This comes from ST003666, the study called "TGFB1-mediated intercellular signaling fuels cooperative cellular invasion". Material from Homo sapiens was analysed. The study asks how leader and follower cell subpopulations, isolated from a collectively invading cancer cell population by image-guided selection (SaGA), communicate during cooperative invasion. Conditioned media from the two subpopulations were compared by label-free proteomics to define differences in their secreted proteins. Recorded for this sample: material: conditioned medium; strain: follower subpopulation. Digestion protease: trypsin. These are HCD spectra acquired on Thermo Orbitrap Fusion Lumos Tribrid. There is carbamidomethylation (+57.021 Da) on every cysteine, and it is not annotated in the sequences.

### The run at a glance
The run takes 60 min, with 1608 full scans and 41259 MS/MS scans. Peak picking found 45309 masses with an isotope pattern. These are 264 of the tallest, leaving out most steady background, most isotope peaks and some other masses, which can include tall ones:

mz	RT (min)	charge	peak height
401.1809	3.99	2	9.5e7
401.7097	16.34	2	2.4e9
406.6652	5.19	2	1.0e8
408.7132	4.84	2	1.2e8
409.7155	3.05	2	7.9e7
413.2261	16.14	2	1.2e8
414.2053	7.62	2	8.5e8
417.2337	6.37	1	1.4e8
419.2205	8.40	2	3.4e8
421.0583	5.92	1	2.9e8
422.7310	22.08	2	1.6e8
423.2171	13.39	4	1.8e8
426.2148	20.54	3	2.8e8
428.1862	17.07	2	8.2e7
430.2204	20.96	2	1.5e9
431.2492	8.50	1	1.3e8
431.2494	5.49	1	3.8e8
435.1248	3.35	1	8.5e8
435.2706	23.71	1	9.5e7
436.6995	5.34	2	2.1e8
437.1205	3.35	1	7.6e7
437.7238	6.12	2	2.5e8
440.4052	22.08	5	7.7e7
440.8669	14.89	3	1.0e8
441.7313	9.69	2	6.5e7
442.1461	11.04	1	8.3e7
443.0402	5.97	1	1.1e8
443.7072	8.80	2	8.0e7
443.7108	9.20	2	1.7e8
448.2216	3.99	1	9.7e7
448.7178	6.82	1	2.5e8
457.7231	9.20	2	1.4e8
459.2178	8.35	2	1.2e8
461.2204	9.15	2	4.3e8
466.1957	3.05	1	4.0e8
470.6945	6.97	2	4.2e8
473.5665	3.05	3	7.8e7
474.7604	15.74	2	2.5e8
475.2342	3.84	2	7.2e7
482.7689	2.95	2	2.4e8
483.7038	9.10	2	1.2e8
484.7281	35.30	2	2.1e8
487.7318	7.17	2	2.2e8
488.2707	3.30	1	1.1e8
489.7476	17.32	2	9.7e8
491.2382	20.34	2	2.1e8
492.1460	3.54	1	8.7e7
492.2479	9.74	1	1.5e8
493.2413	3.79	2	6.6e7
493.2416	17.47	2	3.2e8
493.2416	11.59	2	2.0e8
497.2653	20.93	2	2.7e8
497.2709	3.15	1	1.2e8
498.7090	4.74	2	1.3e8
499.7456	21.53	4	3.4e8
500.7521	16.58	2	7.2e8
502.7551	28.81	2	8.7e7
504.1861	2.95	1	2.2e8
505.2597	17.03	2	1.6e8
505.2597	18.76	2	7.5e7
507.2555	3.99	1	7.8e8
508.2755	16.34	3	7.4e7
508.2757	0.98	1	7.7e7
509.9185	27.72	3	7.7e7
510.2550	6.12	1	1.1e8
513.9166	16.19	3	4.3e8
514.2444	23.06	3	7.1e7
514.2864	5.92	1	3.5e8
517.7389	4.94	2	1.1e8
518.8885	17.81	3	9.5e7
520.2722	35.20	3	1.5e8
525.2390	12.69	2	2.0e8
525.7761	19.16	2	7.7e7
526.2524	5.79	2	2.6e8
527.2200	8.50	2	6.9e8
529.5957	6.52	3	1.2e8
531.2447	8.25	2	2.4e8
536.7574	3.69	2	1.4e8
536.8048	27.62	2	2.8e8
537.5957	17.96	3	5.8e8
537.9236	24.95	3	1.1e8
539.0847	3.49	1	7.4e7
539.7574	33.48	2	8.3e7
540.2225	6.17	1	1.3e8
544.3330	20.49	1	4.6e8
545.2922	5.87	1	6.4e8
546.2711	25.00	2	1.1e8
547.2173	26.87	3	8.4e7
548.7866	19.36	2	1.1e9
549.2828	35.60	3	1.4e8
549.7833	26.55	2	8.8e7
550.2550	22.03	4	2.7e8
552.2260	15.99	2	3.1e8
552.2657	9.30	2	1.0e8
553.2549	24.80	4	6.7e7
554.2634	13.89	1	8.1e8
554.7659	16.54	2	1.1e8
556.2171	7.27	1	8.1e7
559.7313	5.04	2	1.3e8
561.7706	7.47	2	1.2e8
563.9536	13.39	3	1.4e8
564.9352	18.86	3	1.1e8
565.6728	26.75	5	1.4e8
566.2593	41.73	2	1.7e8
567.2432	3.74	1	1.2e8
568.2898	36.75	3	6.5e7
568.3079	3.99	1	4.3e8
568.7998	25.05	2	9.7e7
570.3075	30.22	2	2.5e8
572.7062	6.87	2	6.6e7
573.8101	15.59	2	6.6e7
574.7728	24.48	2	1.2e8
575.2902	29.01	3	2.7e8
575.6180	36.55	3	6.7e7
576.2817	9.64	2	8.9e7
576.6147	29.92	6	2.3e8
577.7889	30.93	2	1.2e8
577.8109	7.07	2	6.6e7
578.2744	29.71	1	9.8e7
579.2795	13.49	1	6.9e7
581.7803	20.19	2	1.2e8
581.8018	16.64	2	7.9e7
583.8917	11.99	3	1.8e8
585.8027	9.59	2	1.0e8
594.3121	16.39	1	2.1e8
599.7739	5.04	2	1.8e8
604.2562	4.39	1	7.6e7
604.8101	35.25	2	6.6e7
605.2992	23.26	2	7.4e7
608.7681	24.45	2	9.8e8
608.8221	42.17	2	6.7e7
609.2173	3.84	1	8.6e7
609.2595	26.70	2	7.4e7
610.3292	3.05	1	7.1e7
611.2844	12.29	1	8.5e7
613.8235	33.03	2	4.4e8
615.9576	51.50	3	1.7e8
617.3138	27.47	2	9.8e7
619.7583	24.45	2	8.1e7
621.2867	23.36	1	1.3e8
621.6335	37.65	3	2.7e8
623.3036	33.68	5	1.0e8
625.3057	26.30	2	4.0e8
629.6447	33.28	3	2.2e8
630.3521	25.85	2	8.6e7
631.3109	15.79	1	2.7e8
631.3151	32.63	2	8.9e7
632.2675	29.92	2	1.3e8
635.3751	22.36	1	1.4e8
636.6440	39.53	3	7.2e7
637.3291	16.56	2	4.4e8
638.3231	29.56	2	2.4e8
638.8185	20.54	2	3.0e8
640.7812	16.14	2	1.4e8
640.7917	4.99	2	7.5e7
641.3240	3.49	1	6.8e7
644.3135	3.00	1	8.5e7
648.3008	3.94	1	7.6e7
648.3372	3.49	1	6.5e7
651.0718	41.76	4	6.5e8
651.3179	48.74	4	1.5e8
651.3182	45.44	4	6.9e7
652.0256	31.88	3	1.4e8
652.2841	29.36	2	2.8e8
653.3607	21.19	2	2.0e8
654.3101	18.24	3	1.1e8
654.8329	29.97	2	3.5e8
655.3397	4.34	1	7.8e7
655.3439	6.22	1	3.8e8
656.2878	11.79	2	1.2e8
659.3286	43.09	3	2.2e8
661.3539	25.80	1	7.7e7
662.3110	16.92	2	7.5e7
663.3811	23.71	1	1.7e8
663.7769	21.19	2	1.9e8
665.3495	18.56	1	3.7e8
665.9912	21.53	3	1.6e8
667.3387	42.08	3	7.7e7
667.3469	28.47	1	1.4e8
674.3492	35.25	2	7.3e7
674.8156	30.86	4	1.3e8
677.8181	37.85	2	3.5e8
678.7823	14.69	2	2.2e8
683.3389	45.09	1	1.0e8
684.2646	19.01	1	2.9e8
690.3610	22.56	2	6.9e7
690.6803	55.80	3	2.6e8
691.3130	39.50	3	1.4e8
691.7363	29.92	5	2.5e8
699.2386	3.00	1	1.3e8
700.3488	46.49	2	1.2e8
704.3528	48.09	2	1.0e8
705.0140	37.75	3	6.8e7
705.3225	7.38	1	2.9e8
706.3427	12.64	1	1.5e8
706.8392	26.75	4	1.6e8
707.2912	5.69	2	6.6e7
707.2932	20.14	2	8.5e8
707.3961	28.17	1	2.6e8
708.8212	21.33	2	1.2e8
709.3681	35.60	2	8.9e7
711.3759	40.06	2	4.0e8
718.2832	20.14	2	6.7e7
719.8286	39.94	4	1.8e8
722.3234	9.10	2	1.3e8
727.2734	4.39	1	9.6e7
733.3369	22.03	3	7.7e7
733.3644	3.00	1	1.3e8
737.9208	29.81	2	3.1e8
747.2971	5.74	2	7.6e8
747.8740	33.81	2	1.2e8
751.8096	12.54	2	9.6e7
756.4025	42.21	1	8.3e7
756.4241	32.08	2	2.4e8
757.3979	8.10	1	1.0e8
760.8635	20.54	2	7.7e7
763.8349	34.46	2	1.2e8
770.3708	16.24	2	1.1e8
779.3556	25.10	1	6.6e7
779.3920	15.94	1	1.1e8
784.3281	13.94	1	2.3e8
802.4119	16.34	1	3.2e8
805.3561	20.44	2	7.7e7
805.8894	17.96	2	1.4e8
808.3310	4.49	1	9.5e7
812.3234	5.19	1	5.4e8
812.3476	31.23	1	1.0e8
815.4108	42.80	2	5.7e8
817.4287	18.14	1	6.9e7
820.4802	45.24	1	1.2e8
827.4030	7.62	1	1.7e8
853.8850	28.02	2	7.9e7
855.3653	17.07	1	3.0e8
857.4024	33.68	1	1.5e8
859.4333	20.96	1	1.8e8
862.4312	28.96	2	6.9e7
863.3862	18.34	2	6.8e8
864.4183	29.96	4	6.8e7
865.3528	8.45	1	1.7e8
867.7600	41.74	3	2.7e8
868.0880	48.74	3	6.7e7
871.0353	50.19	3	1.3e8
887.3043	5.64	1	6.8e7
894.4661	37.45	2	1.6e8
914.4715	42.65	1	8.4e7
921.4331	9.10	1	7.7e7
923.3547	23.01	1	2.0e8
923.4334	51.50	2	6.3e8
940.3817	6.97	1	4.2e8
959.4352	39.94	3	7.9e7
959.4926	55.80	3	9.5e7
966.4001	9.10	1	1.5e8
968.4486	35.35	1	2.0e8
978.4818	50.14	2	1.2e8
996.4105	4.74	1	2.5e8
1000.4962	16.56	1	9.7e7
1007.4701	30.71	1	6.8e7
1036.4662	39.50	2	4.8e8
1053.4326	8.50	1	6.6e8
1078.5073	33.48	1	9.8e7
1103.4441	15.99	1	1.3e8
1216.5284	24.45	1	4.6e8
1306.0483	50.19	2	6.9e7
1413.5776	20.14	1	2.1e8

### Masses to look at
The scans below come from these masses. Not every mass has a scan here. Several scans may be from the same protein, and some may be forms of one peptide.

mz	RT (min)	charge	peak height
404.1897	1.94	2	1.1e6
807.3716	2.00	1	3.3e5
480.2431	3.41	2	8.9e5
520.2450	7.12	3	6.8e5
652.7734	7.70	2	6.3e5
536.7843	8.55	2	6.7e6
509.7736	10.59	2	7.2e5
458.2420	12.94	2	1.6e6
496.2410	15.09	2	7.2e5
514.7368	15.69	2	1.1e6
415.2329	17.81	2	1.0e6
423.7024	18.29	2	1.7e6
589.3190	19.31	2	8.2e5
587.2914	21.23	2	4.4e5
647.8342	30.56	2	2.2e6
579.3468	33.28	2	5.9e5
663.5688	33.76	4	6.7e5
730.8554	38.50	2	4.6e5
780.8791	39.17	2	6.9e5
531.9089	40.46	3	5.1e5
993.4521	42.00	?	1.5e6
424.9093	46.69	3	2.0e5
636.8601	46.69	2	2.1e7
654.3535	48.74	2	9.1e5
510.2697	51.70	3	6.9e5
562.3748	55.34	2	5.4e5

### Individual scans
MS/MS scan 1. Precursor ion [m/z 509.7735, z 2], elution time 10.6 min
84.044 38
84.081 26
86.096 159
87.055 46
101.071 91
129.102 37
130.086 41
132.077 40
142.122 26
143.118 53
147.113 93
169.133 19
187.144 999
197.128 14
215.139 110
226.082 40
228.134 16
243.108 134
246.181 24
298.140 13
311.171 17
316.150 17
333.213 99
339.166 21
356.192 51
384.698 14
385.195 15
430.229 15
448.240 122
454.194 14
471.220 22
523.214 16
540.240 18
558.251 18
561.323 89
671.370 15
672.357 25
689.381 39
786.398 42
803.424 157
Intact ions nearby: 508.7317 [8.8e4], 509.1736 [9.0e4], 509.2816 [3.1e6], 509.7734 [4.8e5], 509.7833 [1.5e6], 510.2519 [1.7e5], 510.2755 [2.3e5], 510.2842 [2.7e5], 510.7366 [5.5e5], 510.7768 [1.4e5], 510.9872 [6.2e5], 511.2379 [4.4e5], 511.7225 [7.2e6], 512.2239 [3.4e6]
Candidates:
1. KVIDDTNIT (medium)
From: Keratin, type I cytoskeletal 18 (KRT18, P05783) (or a close relative), if the peptide is right
Annotation:
84.044 38 none
84.081 26 immonium K-NH3
86.096 159 immonium L/I
87.055 46 immonium N
101.071 91 none
129.102 37 none
130.086 41 none
132.077 40 none
142.122 26 none
143.118 53 none
147.113 93 none
169.133 19 none
187.144 999 none
197.128 14 none
215.139 110 y_2-H2O
226.082 40 none
228.134 16 none
243.108 134 none
246.181 24 none
298.140 13 none
311.171 17 none
316.150 17 none
333.213 99 none
339.166 21 none
356.192 51 none
384.698 14 b_7-H2O^2
385.195 15 b_7-NH3^2
430.229 15 y_4-H2O
448.240 122 y_4
454.194 14 none
471.220 22 none
523.214 16 none
540.240 18 none
558.251 18 none
561.323 89 none
671.370 15 none
672.357 25 b_6
689.381 39 none
786.398 42 b_7
803.424 157 none

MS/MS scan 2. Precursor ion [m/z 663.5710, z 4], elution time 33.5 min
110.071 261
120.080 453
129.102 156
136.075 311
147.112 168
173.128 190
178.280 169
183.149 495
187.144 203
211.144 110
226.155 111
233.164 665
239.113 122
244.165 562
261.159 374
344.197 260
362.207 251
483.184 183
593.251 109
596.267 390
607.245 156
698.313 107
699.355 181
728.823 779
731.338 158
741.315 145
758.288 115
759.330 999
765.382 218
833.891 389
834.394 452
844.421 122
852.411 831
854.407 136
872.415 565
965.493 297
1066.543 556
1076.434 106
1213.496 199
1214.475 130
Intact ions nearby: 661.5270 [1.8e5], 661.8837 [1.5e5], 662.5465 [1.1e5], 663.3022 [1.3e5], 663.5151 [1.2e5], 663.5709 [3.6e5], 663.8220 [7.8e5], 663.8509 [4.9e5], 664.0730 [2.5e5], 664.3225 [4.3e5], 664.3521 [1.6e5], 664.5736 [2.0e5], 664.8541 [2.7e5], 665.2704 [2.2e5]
Candidates:
1. THEDLYIIPIPNCDRN[Deamidated]GNFHPK (fairly high)
From: Insulin-like growth factor-binding protein 4 (IGFBP4, P22692)
Annotation:
110.071 261 immonium H
120.080 453 immonium F
129.102 156 y_1-H2O
136.075 311 immonium Y
147.112 168 y_1
173.128 190 none
178.280 169 none
183.149 495 IP-CO internal
187.144 203 none
211.144 110 IP internal
226.155 111 y_2-H2O
233.164 665 none
239.113 122 b_2
244.165 562 y_2
261.159 374 none
344.197 260 none
362.207 251 none
483.184 183 b_4
593.251 109 none
596.267 390 b_5
607.245 156 none
698.313 107 none
699.355 181 y_6
728.823 779 y_12^2
731.338 158 a_6
741.315 145 b_6-H2O
758.288 115 PNCDRN[Deamidated] internal
759.330 999 b_6
765.382 218 none
833.891 389 y_14^2
834.394 452 y_14^2+i
844.421 122 a_7
852.411 831 none
854.407 136 b_7-H2O
872.415 565 b_7
965.493 297 none
1066.543 556 none
1076.434 106 none
1213.496 199 none
1214.475 130 none

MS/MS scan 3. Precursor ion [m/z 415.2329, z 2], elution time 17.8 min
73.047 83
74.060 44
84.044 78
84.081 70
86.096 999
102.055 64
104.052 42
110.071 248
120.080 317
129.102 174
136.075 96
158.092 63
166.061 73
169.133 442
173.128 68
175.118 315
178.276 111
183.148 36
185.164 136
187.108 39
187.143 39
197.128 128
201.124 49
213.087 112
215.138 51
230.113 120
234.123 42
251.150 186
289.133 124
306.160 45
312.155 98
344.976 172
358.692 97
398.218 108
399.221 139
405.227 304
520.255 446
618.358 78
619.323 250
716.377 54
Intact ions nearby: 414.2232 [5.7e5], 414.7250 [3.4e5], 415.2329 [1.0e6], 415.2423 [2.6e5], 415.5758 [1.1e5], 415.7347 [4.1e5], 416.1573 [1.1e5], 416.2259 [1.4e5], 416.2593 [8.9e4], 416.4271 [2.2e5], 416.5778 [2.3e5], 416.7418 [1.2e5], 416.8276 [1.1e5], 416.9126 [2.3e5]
Candidates:
1. IPVDVMR (high)
From: Parkinson disease protein 7 (PARK7, Q99497)
Annotation:
73.047 83 none
74.060 44 none
84.044 78 none
84.081 70 none
86.096 999 immonium L/I
102.055 64 none
104.052 42 immonium M
110.071 248 none
120.080 317 none
129.102 174 none
136.075 96 none
158.092 63 y_1-NH3
166.061 73 none
169.133 442 PV-CO internal
173.128 68 none
175.118 315 y_1
178.276 111 none
183.148 36 a_2
185.164 136 none
187.108 39 none
187.143 39 none
197.128 128 PV internal
201.124 49 none
213.087 112 none
215.138 51 none
230.113 120 none
234.123 42 none
251.150 186 none
289.133 124 y_2-NH3
306.160 45 y_2
312.155 98 PVD internal
344.976 172 none
358.692 97 y_6^2
398.218 108 none
399.221 139 none
405.227 304 y_3
520.255 446 y_4
618.358 78 none
619.323 250 y_5
716.377 54 y_6

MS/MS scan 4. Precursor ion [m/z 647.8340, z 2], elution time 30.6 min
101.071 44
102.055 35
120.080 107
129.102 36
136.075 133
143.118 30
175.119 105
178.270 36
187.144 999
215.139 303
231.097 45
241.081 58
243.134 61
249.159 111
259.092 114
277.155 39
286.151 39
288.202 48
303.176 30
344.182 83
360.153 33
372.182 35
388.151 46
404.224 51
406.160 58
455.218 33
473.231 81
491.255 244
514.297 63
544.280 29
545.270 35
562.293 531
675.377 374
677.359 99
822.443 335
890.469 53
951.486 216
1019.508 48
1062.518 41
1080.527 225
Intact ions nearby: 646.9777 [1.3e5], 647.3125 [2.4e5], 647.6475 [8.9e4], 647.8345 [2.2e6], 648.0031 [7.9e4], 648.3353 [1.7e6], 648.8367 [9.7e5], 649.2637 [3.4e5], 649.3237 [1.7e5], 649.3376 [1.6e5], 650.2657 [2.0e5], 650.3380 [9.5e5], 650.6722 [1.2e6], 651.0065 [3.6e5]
Candidates:
1. TLEEFLASTQR (high)
From: Nucleobindin-1 (NUCB1, Q02818)
Annotation:
101.071 44 immonium Q
102.055 35 immonium E
120.080 107 immonium F
129.102 36 none
136.075 133 none
143.118 30 none
175.119 105 y_1
178.270 36 none
187.144 999 a_2
215.139 303 b_2
231.097 45 EE-CO internal
241.081 58 EE-H2O internal
243.134 61 LE internal
249.159 111 none
259.092 114 EE internal
277.155 39 none
286.151 39 y_2-NH3
288.202 48 none
303.176 30 y_2
344.182 83 b_3
360.153 33 none
372.182 35 none
388.151 46 EEF-H2O internal
404.224 51 y_3
406.160 58 EEF internal
455.218 33 none
473.231 81 none
491.255 244 y_4
514.297 63 none
544.280 29 y_5-H2O
545.270 35 y_5-NH3
562.293 531 y_5
675.377 374 y_6
677.359 99 none
822.443 335 y_7
890.469 53 none
951.486 216 y_8
1019.508 48 none
1062.518 41 y_9-H2O
1080.527 225 y_9

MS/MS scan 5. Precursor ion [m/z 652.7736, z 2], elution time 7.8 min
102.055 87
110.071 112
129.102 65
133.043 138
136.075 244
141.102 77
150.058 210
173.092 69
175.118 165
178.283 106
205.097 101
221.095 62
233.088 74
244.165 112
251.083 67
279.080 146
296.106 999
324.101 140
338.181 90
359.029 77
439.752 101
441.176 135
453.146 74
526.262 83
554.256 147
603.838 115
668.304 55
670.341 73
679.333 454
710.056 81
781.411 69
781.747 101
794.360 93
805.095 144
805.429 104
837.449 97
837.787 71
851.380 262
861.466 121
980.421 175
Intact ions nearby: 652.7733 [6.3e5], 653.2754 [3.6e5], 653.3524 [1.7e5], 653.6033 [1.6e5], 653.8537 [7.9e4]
Candidates:
1. SSEHINEGETAM (fairly high)
From: Basigin (BSG, P35613)
Annotation:
102.055 87 immonium E
110.071 112 immonium H
129.102 65 none
133.043 138 none
136.075 244 none
141.102 77 none
150.058 210 y_1
173.092 69 none
175.118 165 none
178.283 106 none
205.097 101 none
221.095 62 y_2
233.088 74 none
244.165 112 none
251.083 67 none
279.080 146 none
296.106 999 none
324.101 140 none
338.181 90 none
359.029 77 none
439.752 101 none
441.176 135 b_4
453.146 74 none
526.262 83 a_5
554.256 147 b_5
603.838 115 none
668.304 55 b_6
670.341 73 none
679.333 454 none
710.056 81 none
781.411 69 none
781.747 101 none
794.360 93 none
805.095 144 none
805.429 104 none
837.449 97 none
837.787 71 none
851.380 262 none
861.466 121 none
980.421 175 none

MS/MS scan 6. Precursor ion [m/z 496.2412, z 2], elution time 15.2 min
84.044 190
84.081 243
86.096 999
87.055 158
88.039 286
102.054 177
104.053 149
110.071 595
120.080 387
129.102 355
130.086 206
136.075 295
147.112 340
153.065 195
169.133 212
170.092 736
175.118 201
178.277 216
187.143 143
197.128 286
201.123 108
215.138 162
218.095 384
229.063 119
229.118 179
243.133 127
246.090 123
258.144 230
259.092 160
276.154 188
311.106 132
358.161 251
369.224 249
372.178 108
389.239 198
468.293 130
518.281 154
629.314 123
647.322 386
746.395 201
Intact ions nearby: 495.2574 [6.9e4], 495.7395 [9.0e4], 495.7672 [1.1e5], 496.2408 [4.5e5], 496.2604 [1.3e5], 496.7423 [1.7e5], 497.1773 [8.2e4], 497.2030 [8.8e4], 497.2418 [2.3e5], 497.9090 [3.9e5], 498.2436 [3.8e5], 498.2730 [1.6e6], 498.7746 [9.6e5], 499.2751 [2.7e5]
Candidates:
1. NMVEELEK (high)
From: Lysine--tRNA ligase (KARS1, Q15046)
Annotation:
84.044 190 immonium E-H2O
84.081 243 immonium K-NH3
86.096 999 immonium L/I
87.055 158 a_1
88.039 286 none
102.054 177 immonium E
104.053 149 immonium M
110.071 595 none
120.080 387 none
129.102 355 y_1-H2O
130.086 206 y_1-NH3
136.075 295 none
147.112 340 y_1
153.065 195 none
169.133 212 none
170.092 736 none
175.118 201 none
178.277 216 none
187.143 143 none
197.128 286 none
201.123 108 none
215.138 162 none
218.095 384 a_2
229.063 119 b_2-NH3
229.118 179 none
243.133 127 none
246.090 123 b_2
258.144 230 y_2-H2O
259.092 160 none
276.154 188 y_2
311.106 132 none
358.161 251 VEE internal
369.224 249 none
372.178 108 EEL internal
389.239 198 y_3
468.293 130 none
518.281 154 y_4
629.314 123 y_5-H2O
647.322 386 y_5
746.395 201 y_6

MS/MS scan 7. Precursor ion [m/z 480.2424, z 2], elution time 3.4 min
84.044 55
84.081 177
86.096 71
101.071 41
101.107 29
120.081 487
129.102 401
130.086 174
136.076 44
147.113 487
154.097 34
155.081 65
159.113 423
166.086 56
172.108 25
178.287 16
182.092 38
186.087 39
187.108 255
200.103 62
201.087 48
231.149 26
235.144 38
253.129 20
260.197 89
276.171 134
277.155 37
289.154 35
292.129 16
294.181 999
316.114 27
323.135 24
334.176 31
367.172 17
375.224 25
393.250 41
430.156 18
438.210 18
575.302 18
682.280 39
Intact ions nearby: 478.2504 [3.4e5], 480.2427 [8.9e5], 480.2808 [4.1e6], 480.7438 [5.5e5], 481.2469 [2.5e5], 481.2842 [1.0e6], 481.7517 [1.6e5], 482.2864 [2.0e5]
Candidates:
1. QAANAEDIK (high)
From: Nucleobindin-1 (NUCB1, Q02818)
Annotation:
84.044 55 immonium E-H2O
84.081 177 immonium K-NH3
86.096 71 immonium L/I
101.071 41 a_1
101.107 29 immonium K
120.081 487 none
129.102 401 y_1-H2O
130.086 174 y_1-NH3
136.076 44 none
147.113 487 y_1
154.097 34 none
155.081 65 none
159.113 423 none
166.086 56 none
172.108 25 a_2
178.287 16 none
182.092 38 b_2-H2O
186.087 39 none
187.108 255 none
200.103 62 b_2
201.087 48 none
231.149 26 none
235.144 38 none
253.129 20 b_3-H2O
260.197 89 y_2
276.171 134 none
277.155 37 none
289.154 35 none
292.129 16 none
294.181 999 none
316.114 27 AED internal
323.135 24 none
334.176 31 none
367.172 17 b_4-H2O
375.224 25 y_3
393.250 41 none
430.156 18 NAED internal
438.210 18 b_5-H2O
575.302 18 y_5
682.280 39 b_7-H2O

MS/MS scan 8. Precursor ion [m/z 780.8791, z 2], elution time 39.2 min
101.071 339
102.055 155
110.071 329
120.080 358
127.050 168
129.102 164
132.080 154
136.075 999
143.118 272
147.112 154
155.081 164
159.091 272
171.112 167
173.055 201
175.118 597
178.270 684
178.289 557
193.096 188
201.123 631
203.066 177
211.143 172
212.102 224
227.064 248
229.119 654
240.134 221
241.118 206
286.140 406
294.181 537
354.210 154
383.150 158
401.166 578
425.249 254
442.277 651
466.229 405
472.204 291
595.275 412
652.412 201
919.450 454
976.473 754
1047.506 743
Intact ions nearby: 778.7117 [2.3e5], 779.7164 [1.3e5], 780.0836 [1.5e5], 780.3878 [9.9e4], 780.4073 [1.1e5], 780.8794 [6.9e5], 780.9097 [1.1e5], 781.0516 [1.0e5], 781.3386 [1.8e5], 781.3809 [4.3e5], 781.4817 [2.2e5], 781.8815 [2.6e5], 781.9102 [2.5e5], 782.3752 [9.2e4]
Candidates:
1. GDLDIAGPNLEGDFK (high)
From: Neuroblast differentiation-associated protein AHNAK (AHNAK, Q09666)
Annotation:
101.071 339 none
102.055 155 immonium E
110.071 329 none
120.080 358 immonium F
127.050 168 none
129.102 164 y_1-H2O
132.080 154 none
136.075 999 none
143.118 272 none
147.112 154 y_1
155.081 164 none
159.091 272 none
171.112 167 none
173.055 201 b_2
175.118 597 none
178.270 684 none
178.289 557 none
193.096 188 none
201.123 631 none
203.066 177 none
211.143 172 none
212.102 224 none
227.064 248 none
229.119 654 none
240.134 221 none
241.118 206 none
286.140 406 b_3
294.181 537 y_2
354.210 154 none
383.150 158 b_4-H2O
401.166 578 b_4
425.249 254 none
442.277 651 none
466.229 405 y_4
472.204 291 none
595.275 412 y_5
652.412 201 none
919.450 454 y_8
976.473 754 y_9
1047.506 743 y_10

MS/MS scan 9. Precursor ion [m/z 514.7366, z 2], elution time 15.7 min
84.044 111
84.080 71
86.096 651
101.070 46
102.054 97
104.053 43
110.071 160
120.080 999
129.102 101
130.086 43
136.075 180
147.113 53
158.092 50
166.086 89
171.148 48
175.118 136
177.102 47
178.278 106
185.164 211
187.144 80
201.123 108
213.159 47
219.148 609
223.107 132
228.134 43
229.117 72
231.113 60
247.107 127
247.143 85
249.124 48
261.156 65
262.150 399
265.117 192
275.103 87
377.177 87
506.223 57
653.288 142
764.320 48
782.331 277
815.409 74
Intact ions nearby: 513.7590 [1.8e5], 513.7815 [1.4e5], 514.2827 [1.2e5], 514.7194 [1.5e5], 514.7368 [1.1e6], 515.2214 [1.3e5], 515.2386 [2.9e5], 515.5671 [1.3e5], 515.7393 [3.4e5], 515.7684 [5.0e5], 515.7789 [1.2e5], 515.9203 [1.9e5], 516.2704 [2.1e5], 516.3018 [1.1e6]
Candidates:
1. FVEFEDSR (high)
From: Serine/arginine-rich splicing factor 6 (SRSF6, Q13247)
Annotation:
84.044 111 immonium E-H2O
84.080 71 none
86.096 651 none
101.070 46 none
102.054 97 immonium E
104.053 43 none
110.071 160 none
120.080 999 immonium F
129.102 101 none
130.086 43 none
136.075 180 none
147.113 53 none
158.092 50 y_1-NH3
166.086 89 none
171.148 48 none
175.118 136 y_1
177.102 47 none
178.278 106 none
185.164 211 none
187.144 80 none
201.123 108 VE-CO internal
213.159 47 none
219.148 609 a_2
223.107 132 none
228.134 43 none
229.117 72 VE internal
231.113 60 none
247.107 127 none
247.143 85 b_2
249.124 48 none
261.156 65 none
262.150 399 y_2
265.117 192 none
275.103 87 none
377.177 87 y_3
506.223 57 y_4
653.288 142 y_5
764.320 48 y_6-H2O
782.331 277 y_6
815.409 74 none

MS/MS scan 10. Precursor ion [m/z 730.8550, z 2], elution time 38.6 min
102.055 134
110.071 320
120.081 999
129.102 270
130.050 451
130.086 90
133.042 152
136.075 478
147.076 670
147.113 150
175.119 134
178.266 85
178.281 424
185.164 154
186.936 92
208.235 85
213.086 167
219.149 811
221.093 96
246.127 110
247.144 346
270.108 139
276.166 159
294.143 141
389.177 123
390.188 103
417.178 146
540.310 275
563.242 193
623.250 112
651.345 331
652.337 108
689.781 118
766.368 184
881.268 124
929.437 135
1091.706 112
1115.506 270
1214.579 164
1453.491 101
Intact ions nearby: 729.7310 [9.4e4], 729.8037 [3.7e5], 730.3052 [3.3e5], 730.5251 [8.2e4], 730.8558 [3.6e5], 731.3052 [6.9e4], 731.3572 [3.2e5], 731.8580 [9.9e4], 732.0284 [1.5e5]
Candidates:
1. FVVGEYDFVETR (high)
From: Puromycin-sensitive aminopeptidase (NPEPPS, P55786) (or a close relative)
Annotation:
102.055 134 immonium E
110.071 320 none
120.081 999 immonium F
129.102 270 none
130.050 451 none
130.086 90 none
133.042 152 none
136.075 478 immonium Y
147.076 670 none
147.113 150 none
175.119 134 y_1
178.266 85 none
178.281 424 none
185.164 154 none
186.936 92 none
208.235 85 none
213.086 167 none
219.149 811 a_2
221.093 96 none
246.127 110 none
247.144 346 b_2
270.108 139 none
276.166 159 y_2
294.143 141 none
389.177 123 none
390.188 103 none
417.178 146 none
540.310 275 none
563.242 193 none
623.250 112 none
651.345 331 y_5
652.337 108 none
689.781 118 none
766.368 184 y_6
881.268 124 none
929.437 135 y_7
1091.706 112 none
1115.506 270 y_9
1214.579 164 y_10
1453.491 101 none

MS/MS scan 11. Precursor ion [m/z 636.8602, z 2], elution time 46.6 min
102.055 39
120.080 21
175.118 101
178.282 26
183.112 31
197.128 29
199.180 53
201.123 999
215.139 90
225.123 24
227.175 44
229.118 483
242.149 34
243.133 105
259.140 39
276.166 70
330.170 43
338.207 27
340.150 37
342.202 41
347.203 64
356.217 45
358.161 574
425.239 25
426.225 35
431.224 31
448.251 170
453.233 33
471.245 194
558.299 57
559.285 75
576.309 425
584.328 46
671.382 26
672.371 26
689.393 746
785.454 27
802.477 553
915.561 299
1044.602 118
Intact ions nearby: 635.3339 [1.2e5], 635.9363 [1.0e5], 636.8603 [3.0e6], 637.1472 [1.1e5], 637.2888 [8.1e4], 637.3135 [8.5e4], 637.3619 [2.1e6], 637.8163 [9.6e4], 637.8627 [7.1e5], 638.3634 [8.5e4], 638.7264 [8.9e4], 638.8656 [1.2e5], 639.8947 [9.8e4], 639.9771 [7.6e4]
Candidates:
1. DLELLIQTATR (high)
From: Nucleobindin-1 (NUCB1, Q02818)
Annotation:
102.055 39 immonium E
120.080 21 none
175.118 101 y_1
178.282 26 none
183.112 31 none
197.128 29 none
199.180 53 LL-CO internal
201.123 999 a_2
215.139 90 LE-CO internal
225.123 24 LE-H2O internal
227.175 44 LL internal
229.118 483 b_2
242.149 34 IQ internal
243.133 105 LE internal
259.140 39 y_2-NH3
276.166 70 y_2
330.170 43 none
338.207 27 LEL-H2O internal
340.150 37 b_3-H2O
342.202 41 none
347.203 64 y_3
356.217 45 LEL internal
358.161 574 b_3
425.239 25 none
426.225 35 none
431.224 31 y_4-NH3
448.251 170 y_4
453.233 33 b_4-H2O
471.245 194 b_4
558.299 57 y_5-H2O
559.285 75 y_5-NH3
576.309 425 y_5
584.328 46 b_5
671.382 26 y_6-H2O
672.371 26 y_6-NH3
689.393 746 y_6
785.454 27 y_7-NH3
802.477 553 y_7
915.561 299 y_8
1044.602 118 y_9

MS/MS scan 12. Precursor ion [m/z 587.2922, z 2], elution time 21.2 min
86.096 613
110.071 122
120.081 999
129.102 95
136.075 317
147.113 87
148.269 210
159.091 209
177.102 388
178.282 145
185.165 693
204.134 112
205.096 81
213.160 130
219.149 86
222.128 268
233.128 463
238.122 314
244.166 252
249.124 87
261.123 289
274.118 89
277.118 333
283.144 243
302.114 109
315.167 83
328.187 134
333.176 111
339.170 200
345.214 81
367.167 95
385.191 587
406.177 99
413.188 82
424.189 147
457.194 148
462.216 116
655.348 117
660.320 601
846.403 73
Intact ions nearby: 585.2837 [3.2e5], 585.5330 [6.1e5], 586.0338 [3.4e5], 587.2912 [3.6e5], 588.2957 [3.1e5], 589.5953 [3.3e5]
Candidates:
1. VIDWPTEEGK (high)
From: Retinoid-inducible serine carboxypeptidase (SCPEP1, Q9HB40)
Annotation:
86.096 613 immonium L/I
110.071 122 none
120.081 999 none
129.102 95 y_1-H2O
136.075 317 none
147.113 87 y_1
148.269 210 none
159.091 209 immonium W
177.102 388 none
178.282 145 none
185.165 693 a_2
204.134 112 y_2
205.096 81 none
213.160 130 b_2
219.149 86 none
222.128 268 none
233.128 463 none
238.122 314 none
244.166 252 none
249.124 87 none
261.123 289 none
274.118 89 none
277.118 333 none
283.144 243 none
302.114 109 none
315.167 83 y_3-H2O
328.187 134 b_3
333.176 111 y_3
339.170 200 none
345.214 81 none
367.167 95 none
385.191 587 none
406.177 99 none
413.188 82 none
424.189 147 none
457.194 148 PTEE internal
462.216 116 y_4
655.348 117 none
660.320 601 y_6
846.403 73 y_7

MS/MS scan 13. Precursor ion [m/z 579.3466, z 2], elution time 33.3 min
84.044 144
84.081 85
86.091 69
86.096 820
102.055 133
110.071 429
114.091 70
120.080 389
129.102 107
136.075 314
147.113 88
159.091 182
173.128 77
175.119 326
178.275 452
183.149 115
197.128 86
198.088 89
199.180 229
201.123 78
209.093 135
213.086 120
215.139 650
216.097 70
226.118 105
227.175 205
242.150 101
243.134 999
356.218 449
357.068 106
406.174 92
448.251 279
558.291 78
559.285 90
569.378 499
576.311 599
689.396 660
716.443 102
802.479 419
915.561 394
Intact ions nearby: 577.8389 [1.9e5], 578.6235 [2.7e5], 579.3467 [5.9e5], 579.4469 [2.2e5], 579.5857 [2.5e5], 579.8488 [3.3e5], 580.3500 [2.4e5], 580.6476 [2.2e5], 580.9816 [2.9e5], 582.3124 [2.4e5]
Against scan 11, this peptide measures about 115.03 Da lighter. The peaks in common include that scan's y_1, y_4, y_5, y_6, y_7 and y_8. Shifted by that mass: that scan's b_3 to 243.134 (b_2 here), b_4 to 356.218 (b_3 here).
Candidates:
1. LELLIQTATR (high)
From: Nucleobindin-1 (NUCB1, Q02818)
Annotation:
84.044 144 immonium E-H2O
84.081 85 none
86.091 69 none
86.096 820 immonium L/I
102.055 133 immonium E
110.071 429 none
114.091 70 none
120.080 389 none
129.102 107 none
136.075 314 none
147.113 88 none
159.091 182 none
173.128 77 none
175.119 326 y_1
178.275 452 none
183.149 115 none
197.128 86 none
198.088 89 none
199.180 229 LL-CO internal
201.123 78 none
209.093 135 none
213.086 120 none
215.139 650 a_2
216.097 70 none
226.118 105 none
227.175 205 LL internal
242.150 101 IQ internal
243.134 999 b_2
356.218 449 b_3
357.068 106 none
406.174 92 none
448.251 279 y_4
558.291 78 none
559.285 90 y_5-NH3
569.378 499 none
576.311 599 y_5
689.396 660 y_6
716.443 102 none
802.479 419 y_7
915.561 394 y_8

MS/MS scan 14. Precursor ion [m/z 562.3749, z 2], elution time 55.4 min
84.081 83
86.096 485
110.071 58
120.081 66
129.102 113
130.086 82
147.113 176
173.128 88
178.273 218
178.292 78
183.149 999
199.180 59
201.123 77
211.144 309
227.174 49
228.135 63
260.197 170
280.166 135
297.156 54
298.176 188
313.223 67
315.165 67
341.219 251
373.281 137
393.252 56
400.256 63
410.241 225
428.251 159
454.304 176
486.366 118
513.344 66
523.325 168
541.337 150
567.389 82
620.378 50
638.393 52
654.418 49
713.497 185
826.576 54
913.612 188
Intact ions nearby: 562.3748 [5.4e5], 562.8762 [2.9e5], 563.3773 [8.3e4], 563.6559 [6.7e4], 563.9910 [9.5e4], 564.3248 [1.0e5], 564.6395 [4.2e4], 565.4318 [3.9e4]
Candidates:
1. PLSIGGIIILK (high)
From: 26S proteasome non-ATPase regulatory subunit 1 (PSMD1, Q99460)
Annotation:
84.081 83 immonium K-NH3
86.096 485 immonium L/I
110.071 58 none
120.081 66 none
129.102 113 y_1-H2O
130.086 82 y_1-NH3
147.113 176 y_1
173.128 88 LS-CO internal
178.273 218 none
178.292 78 none
183.149 999 a_2
199.180 59 II-CO internal
201.123 77 LS internal
211.144 309 b_2
227.174 49 II internal
228.135 63 IGG internal
260.197 170 y_2
280.166 135 b_3-H2O
297.156 54 none
298.176 188 b_3
313.223 67 none
315.165 67 SIGG internal
341.219 251 IGGI internal
373.281 137 y_3
393.252 56 b_4-H2O
400.256 63 none
410.241 225 none
428.251 159 none
454.304 176 none
486.366 118 y_4
513.344 66 none
523.325 168 none
541.337 150 none
567.389 82 none
620.378 50 b_7-H2O
638.393 52 b_7
654.418 49 none
713.497 185 y_7
826.576 54 y_8
913.612 188 y_9

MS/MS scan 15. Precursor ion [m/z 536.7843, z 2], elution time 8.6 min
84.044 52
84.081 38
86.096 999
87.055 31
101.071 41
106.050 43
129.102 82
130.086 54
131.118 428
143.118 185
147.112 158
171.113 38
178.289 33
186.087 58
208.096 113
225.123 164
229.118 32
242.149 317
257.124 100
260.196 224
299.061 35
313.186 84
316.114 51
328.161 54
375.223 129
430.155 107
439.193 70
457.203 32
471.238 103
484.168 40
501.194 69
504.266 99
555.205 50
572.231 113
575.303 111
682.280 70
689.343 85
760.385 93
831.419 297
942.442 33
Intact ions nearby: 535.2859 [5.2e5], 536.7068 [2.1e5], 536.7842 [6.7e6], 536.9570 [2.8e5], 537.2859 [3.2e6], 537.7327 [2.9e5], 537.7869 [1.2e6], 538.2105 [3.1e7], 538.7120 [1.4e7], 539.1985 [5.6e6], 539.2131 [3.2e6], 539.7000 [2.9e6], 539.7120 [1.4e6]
Relative to scan 7, the neutral mass is about 113.08 Da heavier. Shared peaks include that scan's y_1, y_2, y_3 and y_5. Shifted by that mass: that scan's b_2 to 313.186 (b_3 here).
Candidates:
1. LQAANAEDIK (high)
From: Nucleobindin-1 (NUCB1, Q02818)
Annotation:
84.044 52 immonium E-H2O
84.081 38 immonium K-NH3
86.096 999 immonium L/I
87.055 31 immonium N
101.071 41 immonium Q
106.050 43 none
129.102 82 y_1-H2O
130.086 54 y_1-NH3
131.118 428 none
143.118 185 none
147.112 158 y_1
171.113 38 none
178.289 33 none
186.087 58 AN internal
208.096 113 none
225.123 164 b_2-NH3
229.118 32 DI internal
242.149 317 b_2
257.124 100 AAN internal
260.196 224 y_2
299.061 35 none
313.186 84 b_3
316.114 51 AED internal
328.161 54 AANA internal
375.223 129 y_3
430.155 107 NAED internal
439.193 70 none
457.203 32 none
471.238 103 y_9-H2O^2
484.168 40 none
501.194 69 none
504.266 99 y_4
555.205 50 none
572.231 113 none
575.303 111 y_5
682.280 70 none
689.343 85 y_6
760.385 93 y_7
831.419 297 y_8
942.442 33 none

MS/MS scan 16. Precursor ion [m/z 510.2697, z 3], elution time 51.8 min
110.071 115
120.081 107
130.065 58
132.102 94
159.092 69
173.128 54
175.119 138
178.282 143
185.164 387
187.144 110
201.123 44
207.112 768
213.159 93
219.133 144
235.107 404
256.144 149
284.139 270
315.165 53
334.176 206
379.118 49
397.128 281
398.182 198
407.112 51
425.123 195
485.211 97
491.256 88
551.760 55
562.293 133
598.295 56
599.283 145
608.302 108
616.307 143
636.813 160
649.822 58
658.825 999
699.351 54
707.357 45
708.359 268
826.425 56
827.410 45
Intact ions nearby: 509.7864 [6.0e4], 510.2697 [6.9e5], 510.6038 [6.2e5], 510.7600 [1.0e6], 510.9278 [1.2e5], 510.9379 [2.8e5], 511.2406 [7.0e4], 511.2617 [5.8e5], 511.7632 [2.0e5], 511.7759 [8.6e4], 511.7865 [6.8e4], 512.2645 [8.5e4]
Relative to scan 4, this peptide measures about 234.13 Da heavier. Recurring here: scan 4's y_1, y_4 and y_5.
Candidates:
1. LVTLEEFLASTQR and a sodium ion in place of a proton (+21.982 Da), position not fixed by the fragments (fairly high)
From: Nucleobindin-1 (NUCB1, Q02818)
Annotation:
110.071 115 none
120.081 107 immonium F
130.065 58 none
132.102 94 none
159.092 69 none
173.128 54 none
175.119 138 y_1
178.282 143 none
185.164 387 a_2
187.144 110 none
201.123 44 none
207.112 768 none
213.159 93 b_2
219.133 144 none
235.107 404 none
256.144 149 none
284.139 270 none
315.165 53 none
334.176 206 none
379.118 49 none
397.128 281 none
398.182 198 none
407.112 51 none
425.123 195 none
485.211 97 none
491.256 88 y_4
551.760 55 y_9^2
562.293 133 y_5
598.295 56 none
599.283 145 none
608.302 108 y_10^2
616.307 143 none
636.813 160 none
649.822 58 y_11-H2O^2
658.825 999 y_11^2
699.351 54 y_12-H2O^2
707.357 45 b_6
708.359 268 y_12^2
826.425 56 none
827.410 45 none

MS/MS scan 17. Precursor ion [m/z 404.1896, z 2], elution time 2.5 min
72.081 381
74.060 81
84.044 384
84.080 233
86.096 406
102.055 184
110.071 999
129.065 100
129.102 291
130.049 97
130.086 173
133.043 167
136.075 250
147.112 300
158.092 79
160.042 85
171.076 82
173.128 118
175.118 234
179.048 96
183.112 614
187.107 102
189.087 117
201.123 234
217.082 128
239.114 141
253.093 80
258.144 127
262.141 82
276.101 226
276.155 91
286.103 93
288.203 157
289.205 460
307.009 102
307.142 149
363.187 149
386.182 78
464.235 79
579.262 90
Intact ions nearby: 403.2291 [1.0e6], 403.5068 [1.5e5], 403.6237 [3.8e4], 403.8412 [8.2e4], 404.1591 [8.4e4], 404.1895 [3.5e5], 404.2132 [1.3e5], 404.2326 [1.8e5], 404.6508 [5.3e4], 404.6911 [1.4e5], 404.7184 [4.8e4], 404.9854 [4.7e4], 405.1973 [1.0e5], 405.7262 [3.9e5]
Candidates:
1. EVDTSEK (high)
From: Nucleobindin-1 (NUCB1, Q02818)
Annotation:
72.081 381 immonium V
74.060 81 immonium T
84.044 384 immonium E-H2O
84.080 233 immonium K-NH3
86.096 406 none
102.055 184 a_1
110.071 999 none
129.065 100 none
129.102 291 y_1-H2O
130.049 97 none
130.086 173 y_1-NH3
133.043 167 none
136.075 250 none
147.112 300 y_1
158.092 79 none
160.042 85 none
171.076 82 none
173.128 118 none
175.118 234 none
179.048 96 none
183.112 614 none
187.107 102 none
189.087 117 none
201.123 234 a_2
217.082 128 none
239.114 141 none
253.093 80 none
258.144 127 y_2-H2O
262.141 82 none
276.101 226 none
276.155 91 y_2
286.103 93 none
288.203 157 none
289.205 460 none
307.009 102 none
307.142 149 none
363.187 149 y_3
386.182 78 none
464.235 79 y_4
579.262 90 y_5

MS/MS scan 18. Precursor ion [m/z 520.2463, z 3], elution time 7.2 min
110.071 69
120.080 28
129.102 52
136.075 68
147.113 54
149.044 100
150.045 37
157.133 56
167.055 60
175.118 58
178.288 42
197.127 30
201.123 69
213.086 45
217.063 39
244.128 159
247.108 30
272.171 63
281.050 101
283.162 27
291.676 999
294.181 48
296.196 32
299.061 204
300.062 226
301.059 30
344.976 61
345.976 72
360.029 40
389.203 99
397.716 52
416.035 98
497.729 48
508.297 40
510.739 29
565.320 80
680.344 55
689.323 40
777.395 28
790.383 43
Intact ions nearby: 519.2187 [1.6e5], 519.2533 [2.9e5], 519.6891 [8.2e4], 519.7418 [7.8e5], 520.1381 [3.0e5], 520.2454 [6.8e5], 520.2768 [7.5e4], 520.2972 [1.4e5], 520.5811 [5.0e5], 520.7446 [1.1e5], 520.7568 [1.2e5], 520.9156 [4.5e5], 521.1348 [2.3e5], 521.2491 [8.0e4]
Candidates:
1. LAQYDAAHHEEFK (medium)
From: Nucleobindin-1 (NUCB1, Q02818), if the peptide is right
Annotation:
110.071 69 immonium H
120.080 28 immonium F
129.102 52 y_1-H2O
136.075 68 immonium Y
147.113 54 y_1
149.044 100 none
150.045 37 none
157.133 56 a_2
167.055 60 none
175.118 58 none
178.288 42 none
197.127 30 none
201.123 69 none
213.086 45 none
217.063 39 none
244.128 159 none
247.108 30 none
272.171 63 none
281.050 101 none
283.162 27 none
291.676 999 none
294.181 48 y_2
296.196 32 none
299.061 204 none
300.062 226 none
301.059 30 none
344.976 61 none
345.976 72 none
360.029 40 none
389.203 99 none
397.716 52 none
416.035 98 none
497.729 48 none
508.297 40 none
510.739 29 none
565.320 80 none
680.344 55 none
689.323 40 y_5
777.395 28 none
790.383 43 none

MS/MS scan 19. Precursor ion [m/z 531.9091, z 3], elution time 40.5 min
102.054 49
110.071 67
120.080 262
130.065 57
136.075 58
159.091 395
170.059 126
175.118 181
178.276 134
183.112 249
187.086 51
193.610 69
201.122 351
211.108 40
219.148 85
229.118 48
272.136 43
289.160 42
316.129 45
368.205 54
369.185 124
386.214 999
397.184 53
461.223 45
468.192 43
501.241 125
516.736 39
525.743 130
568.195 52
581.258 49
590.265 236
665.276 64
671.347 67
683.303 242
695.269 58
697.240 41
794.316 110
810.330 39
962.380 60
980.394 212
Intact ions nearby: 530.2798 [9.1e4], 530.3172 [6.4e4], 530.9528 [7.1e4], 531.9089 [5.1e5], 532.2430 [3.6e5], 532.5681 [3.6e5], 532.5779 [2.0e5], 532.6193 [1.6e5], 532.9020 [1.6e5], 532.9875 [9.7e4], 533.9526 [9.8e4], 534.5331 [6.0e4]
Candidates:
1. EVWEELDGLDPNR + a sodium ion in place of a proton (+21.982 Da) (site open) (fairly high)
From: Nucleobindin-1 (NUCB1, Q02818)
Annotation:
102.054 49 a_1
110.071 67 none
120.080 262 none
130.065 57 none
136.075 58 none
159.091 395 immonium W
170.059 126 none
175.118 181 y_1
178.276 134 none
183.112 249 none
187.086 51 none
193.610 69 y_3^2
201.122 351 a_2
211.108 40 b_2-H2O
219.148 85 none
229.118 48 b_2
272.136 43 y_2-NH3
289.160 42 y_2
316.129 45 WE internal
368.205 54 y_3-H2O
369.185 124 y_3-NH3
386.214 999 y_3
397.184 53 b_3-H2O
461.223 45 none
468.192 43 none
501.241 125 y_4
516.736 39 y_9-H2O^2
525.743 130 y_9^2
568.195 52 none
581.258 49 y_10-H2O^2
590.265 236 y_10^2
665.276 64 none
671.347 67 y_6
683.303 242 y_11^2
695.269 58 b_5
697.240 41 none
794.316 110 none
810.330 39 none
962.380 60 b_8-H2O
980.394 212 b_8

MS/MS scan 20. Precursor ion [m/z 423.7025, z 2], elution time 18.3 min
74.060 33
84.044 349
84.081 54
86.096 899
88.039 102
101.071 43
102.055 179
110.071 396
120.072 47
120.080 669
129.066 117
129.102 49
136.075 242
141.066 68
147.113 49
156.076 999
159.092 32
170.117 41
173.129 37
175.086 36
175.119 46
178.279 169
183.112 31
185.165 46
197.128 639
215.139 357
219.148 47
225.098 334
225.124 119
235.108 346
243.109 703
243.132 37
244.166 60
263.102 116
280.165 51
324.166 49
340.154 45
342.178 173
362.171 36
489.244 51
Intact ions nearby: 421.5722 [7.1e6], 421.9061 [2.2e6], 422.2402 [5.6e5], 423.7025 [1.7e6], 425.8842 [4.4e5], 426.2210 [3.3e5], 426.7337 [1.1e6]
Candidates:
1. ELDFVSH (high)
From: Nucleobindin-1 (NUCB1, Q02818)
Annotation:
74.060 33 none
84.044 349 immonium E-H2O
84.081 54 none
86.096 899 immonium L/I
88.039 102 immonium D
101.071 43 none
102.055 179 a_1
110.071 396 immonium H
120.072 47 none
120.080 669 immonium F
129.066 117 none
129.102 49 none
136.075 242 none
141.066 68 none
147.113 49 none
156.076 999 y_1
159.092 32 none
170.117 41 none
173.129 37 none
175.086 36 none
175.119 46 none
178.279 169 none
183.112 31 none
185.165 46 none
197.128 639 none
215.139 357 a_2
219.148 47 none
225.098 334 y_2-H2O
225.124 119 b_2-H2O
235.108 346 DF-CO internal
243.109 703 y_2
243.132 37 b_2
244.166 60 none
263.102 116 DF internal
280.165 51 none
324.166 49 y_3-H2O
340.154 45 b_3-H2O
342.178 173 y_3
362.171 36 DFV internal
489.244 51 y_4

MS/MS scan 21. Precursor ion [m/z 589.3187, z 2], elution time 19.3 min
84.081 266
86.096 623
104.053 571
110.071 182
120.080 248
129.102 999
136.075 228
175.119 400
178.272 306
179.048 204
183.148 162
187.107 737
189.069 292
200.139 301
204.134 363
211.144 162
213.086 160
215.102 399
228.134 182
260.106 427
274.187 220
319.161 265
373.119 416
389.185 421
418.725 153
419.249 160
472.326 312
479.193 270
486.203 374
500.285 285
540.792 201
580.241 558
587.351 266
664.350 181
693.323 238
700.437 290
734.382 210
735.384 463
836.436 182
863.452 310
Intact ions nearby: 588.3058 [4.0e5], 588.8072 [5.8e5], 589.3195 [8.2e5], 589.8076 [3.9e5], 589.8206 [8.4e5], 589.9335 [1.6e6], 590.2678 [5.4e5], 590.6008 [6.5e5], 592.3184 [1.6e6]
Candidates:
1. PGEGHLDALLR (high)
From: Puromycin-sensitive aminopeptidase (NPEPPS, P55786)
Annotation:
84.081 266 none
86.096 623 immonium L/I
104.053 571 none
110.071 182 immonium H
120.080 248 none
129.102 999 none
136.075 228 none
175.119 400 y_1
178.272 306 none
179.048 204 none
183.148 162 none
187.107 737 none
189.069 292 none
200.139 301 none
204.134 363 none
211.144 162 none
213.086 160 none
215.102 399 none
228.134 182 none
260.106 427 none
274.187 220 none
319.161 265 none
373.119 416 none
389.185 421 b_8^2
418.725 153 none
419.249 160 y_7^2
472.326 312 y_4
479.193 270 none
486.203 374 none
500.285 285 none
540.792 201 y_10^2
580.241 558 none
587.351 266 y_5
664.350 181 none
693.323 238 none
700.437 290 y_6
734.382 210 none
735.384 463 none
836.436 182 none
863.452 310 none

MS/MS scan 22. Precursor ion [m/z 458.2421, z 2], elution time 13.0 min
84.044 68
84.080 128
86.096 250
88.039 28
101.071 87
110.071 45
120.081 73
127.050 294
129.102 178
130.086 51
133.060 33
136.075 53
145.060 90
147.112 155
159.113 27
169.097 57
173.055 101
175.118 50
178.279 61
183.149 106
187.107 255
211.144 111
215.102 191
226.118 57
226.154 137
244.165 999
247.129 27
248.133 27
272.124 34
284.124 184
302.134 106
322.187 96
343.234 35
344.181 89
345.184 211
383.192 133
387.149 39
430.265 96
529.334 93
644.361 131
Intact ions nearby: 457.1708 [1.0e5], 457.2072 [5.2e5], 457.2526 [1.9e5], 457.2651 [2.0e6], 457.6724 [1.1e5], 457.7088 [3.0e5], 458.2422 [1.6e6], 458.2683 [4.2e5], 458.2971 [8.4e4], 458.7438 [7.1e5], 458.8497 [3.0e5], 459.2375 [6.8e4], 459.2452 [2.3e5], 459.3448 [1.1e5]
Candidates:
1. GDVDVSVPK (high)
From: Neuroblast differentiation-associated protein AHNAK (AHNAK, Q09666)
Annotation:
84.044 68 none
84.080 128 immonium K-NH3
86.096 250 none
88.039 28 immonium D
101.071 87 none
110.071 45 none
120.081 73 none
127.050 294 none
129.102 178 y_1-H2O
130.086 51 y_1-NH3
133.060 33 none
136.075 53 none
145.060 90 a_2
147.112 155 y_1
159.113 27 none
169.097 57 none
173.055 101 b_2
175.118 50 none
178.279 61 none
183.149 106 none
187.107 255 none
211.144 111 none
215.102 191 none
226.118 57 none
226.154 137 y_2-H2O
244.165 999 y_2
247.129 27 none
248.133 27 none
272.124 34 b_3
284.124 184 DVS-H2O internal
302.134 106 DVS internal
322.187 96 none
343.234 35 y_3
344.181 89 none
345.184 211 none
383.192 133 none
387.149 39 b_4
430.265 96 y_4
529.334 93 y_5
644.361 131 y_6

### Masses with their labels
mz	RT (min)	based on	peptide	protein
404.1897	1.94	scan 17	EVDTSEK	NUCB1
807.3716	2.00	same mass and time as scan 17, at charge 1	EVDTSEK	NUCB1
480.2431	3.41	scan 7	QAANAEDIK	NUCB1
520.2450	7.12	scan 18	LAQYDAAHHEEFK (uncertain)	NUCB1, if the peptide is right
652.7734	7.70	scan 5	SSEHINEGETAM	BSG
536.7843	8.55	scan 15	LQAANAEDIK	NUCB1
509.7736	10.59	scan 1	KVIDDTNIT (uncertain)	KRT18 (or a close relative), if the peptide is right
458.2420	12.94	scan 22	GDVDVSVPK	AHNAK
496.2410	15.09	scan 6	NMVEELEK	KARS1
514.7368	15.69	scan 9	FVEFEDSR	SRSF6
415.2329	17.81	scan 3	IPVDVMR	PARK7
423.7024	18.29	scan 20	ELDFVSH	NUCB1
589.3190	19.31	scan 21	PGEGHLDALLR	NPEPPS
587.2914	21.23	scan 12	VIDWPTEEGK	SCPEP1
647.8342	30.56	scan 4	TLEEFLASTQR	NUCB1
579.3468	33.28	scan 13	LELLIQTATR	NUCB1
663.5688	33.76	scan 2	THEDLYIIPIPNCDRN[Deamidated]GNFHPK	IGFBP4
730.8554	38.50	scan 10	FVVGEYDFVETR	NPEPPS (or a close relative)
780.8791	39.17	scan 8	GDLDIAGPNLEGDFK	AHNAK
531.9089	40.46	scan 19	EVWEELDGLDPNR + a sodium ion in place of a proton (+21.982 Da) (site open)	NUCB1
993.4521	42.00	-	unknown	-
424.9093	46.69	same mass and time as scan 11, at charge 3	DLELLIQTATR	NUCB1
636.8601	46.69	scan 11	DLELLIQTATR	NUCB1
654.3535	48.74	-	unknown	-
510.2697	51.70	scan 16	LVTLEEFLASTQR and a sodium ion in place of a proton (+21.982 Da), position not fixed by the fragments	NUCB1
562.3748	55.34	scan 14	PLSIGGIIILK	PSMD1

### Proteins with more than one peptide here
- Scans 4, 7, 11, 13, 15, 16, 17, 19 and 20: 9 peptides of Nucleobindin-1 (NUCB1, Q02818). These scans cover residues 72-81, 88-94, 153-163, 230-242, 311-323 and 440-446 of its 461 residues. Scan 18 may belong here too.
- Scans 8 and 22: 2 peptides of Neuroblast differentiation-associated protein AHNAK (AHNAK, Q09666). These scans cover residues 1211-1219 and 3431-3445 of its 5890 residues.
- Scans 10 and 21: 2 peptides of Puromycin-sensitive aminopeptidase (NPEPPS, P55786). These scans cover residues 248-259 and 696-706 of its 919 residues. 1 of the peptides could also come from a close relative.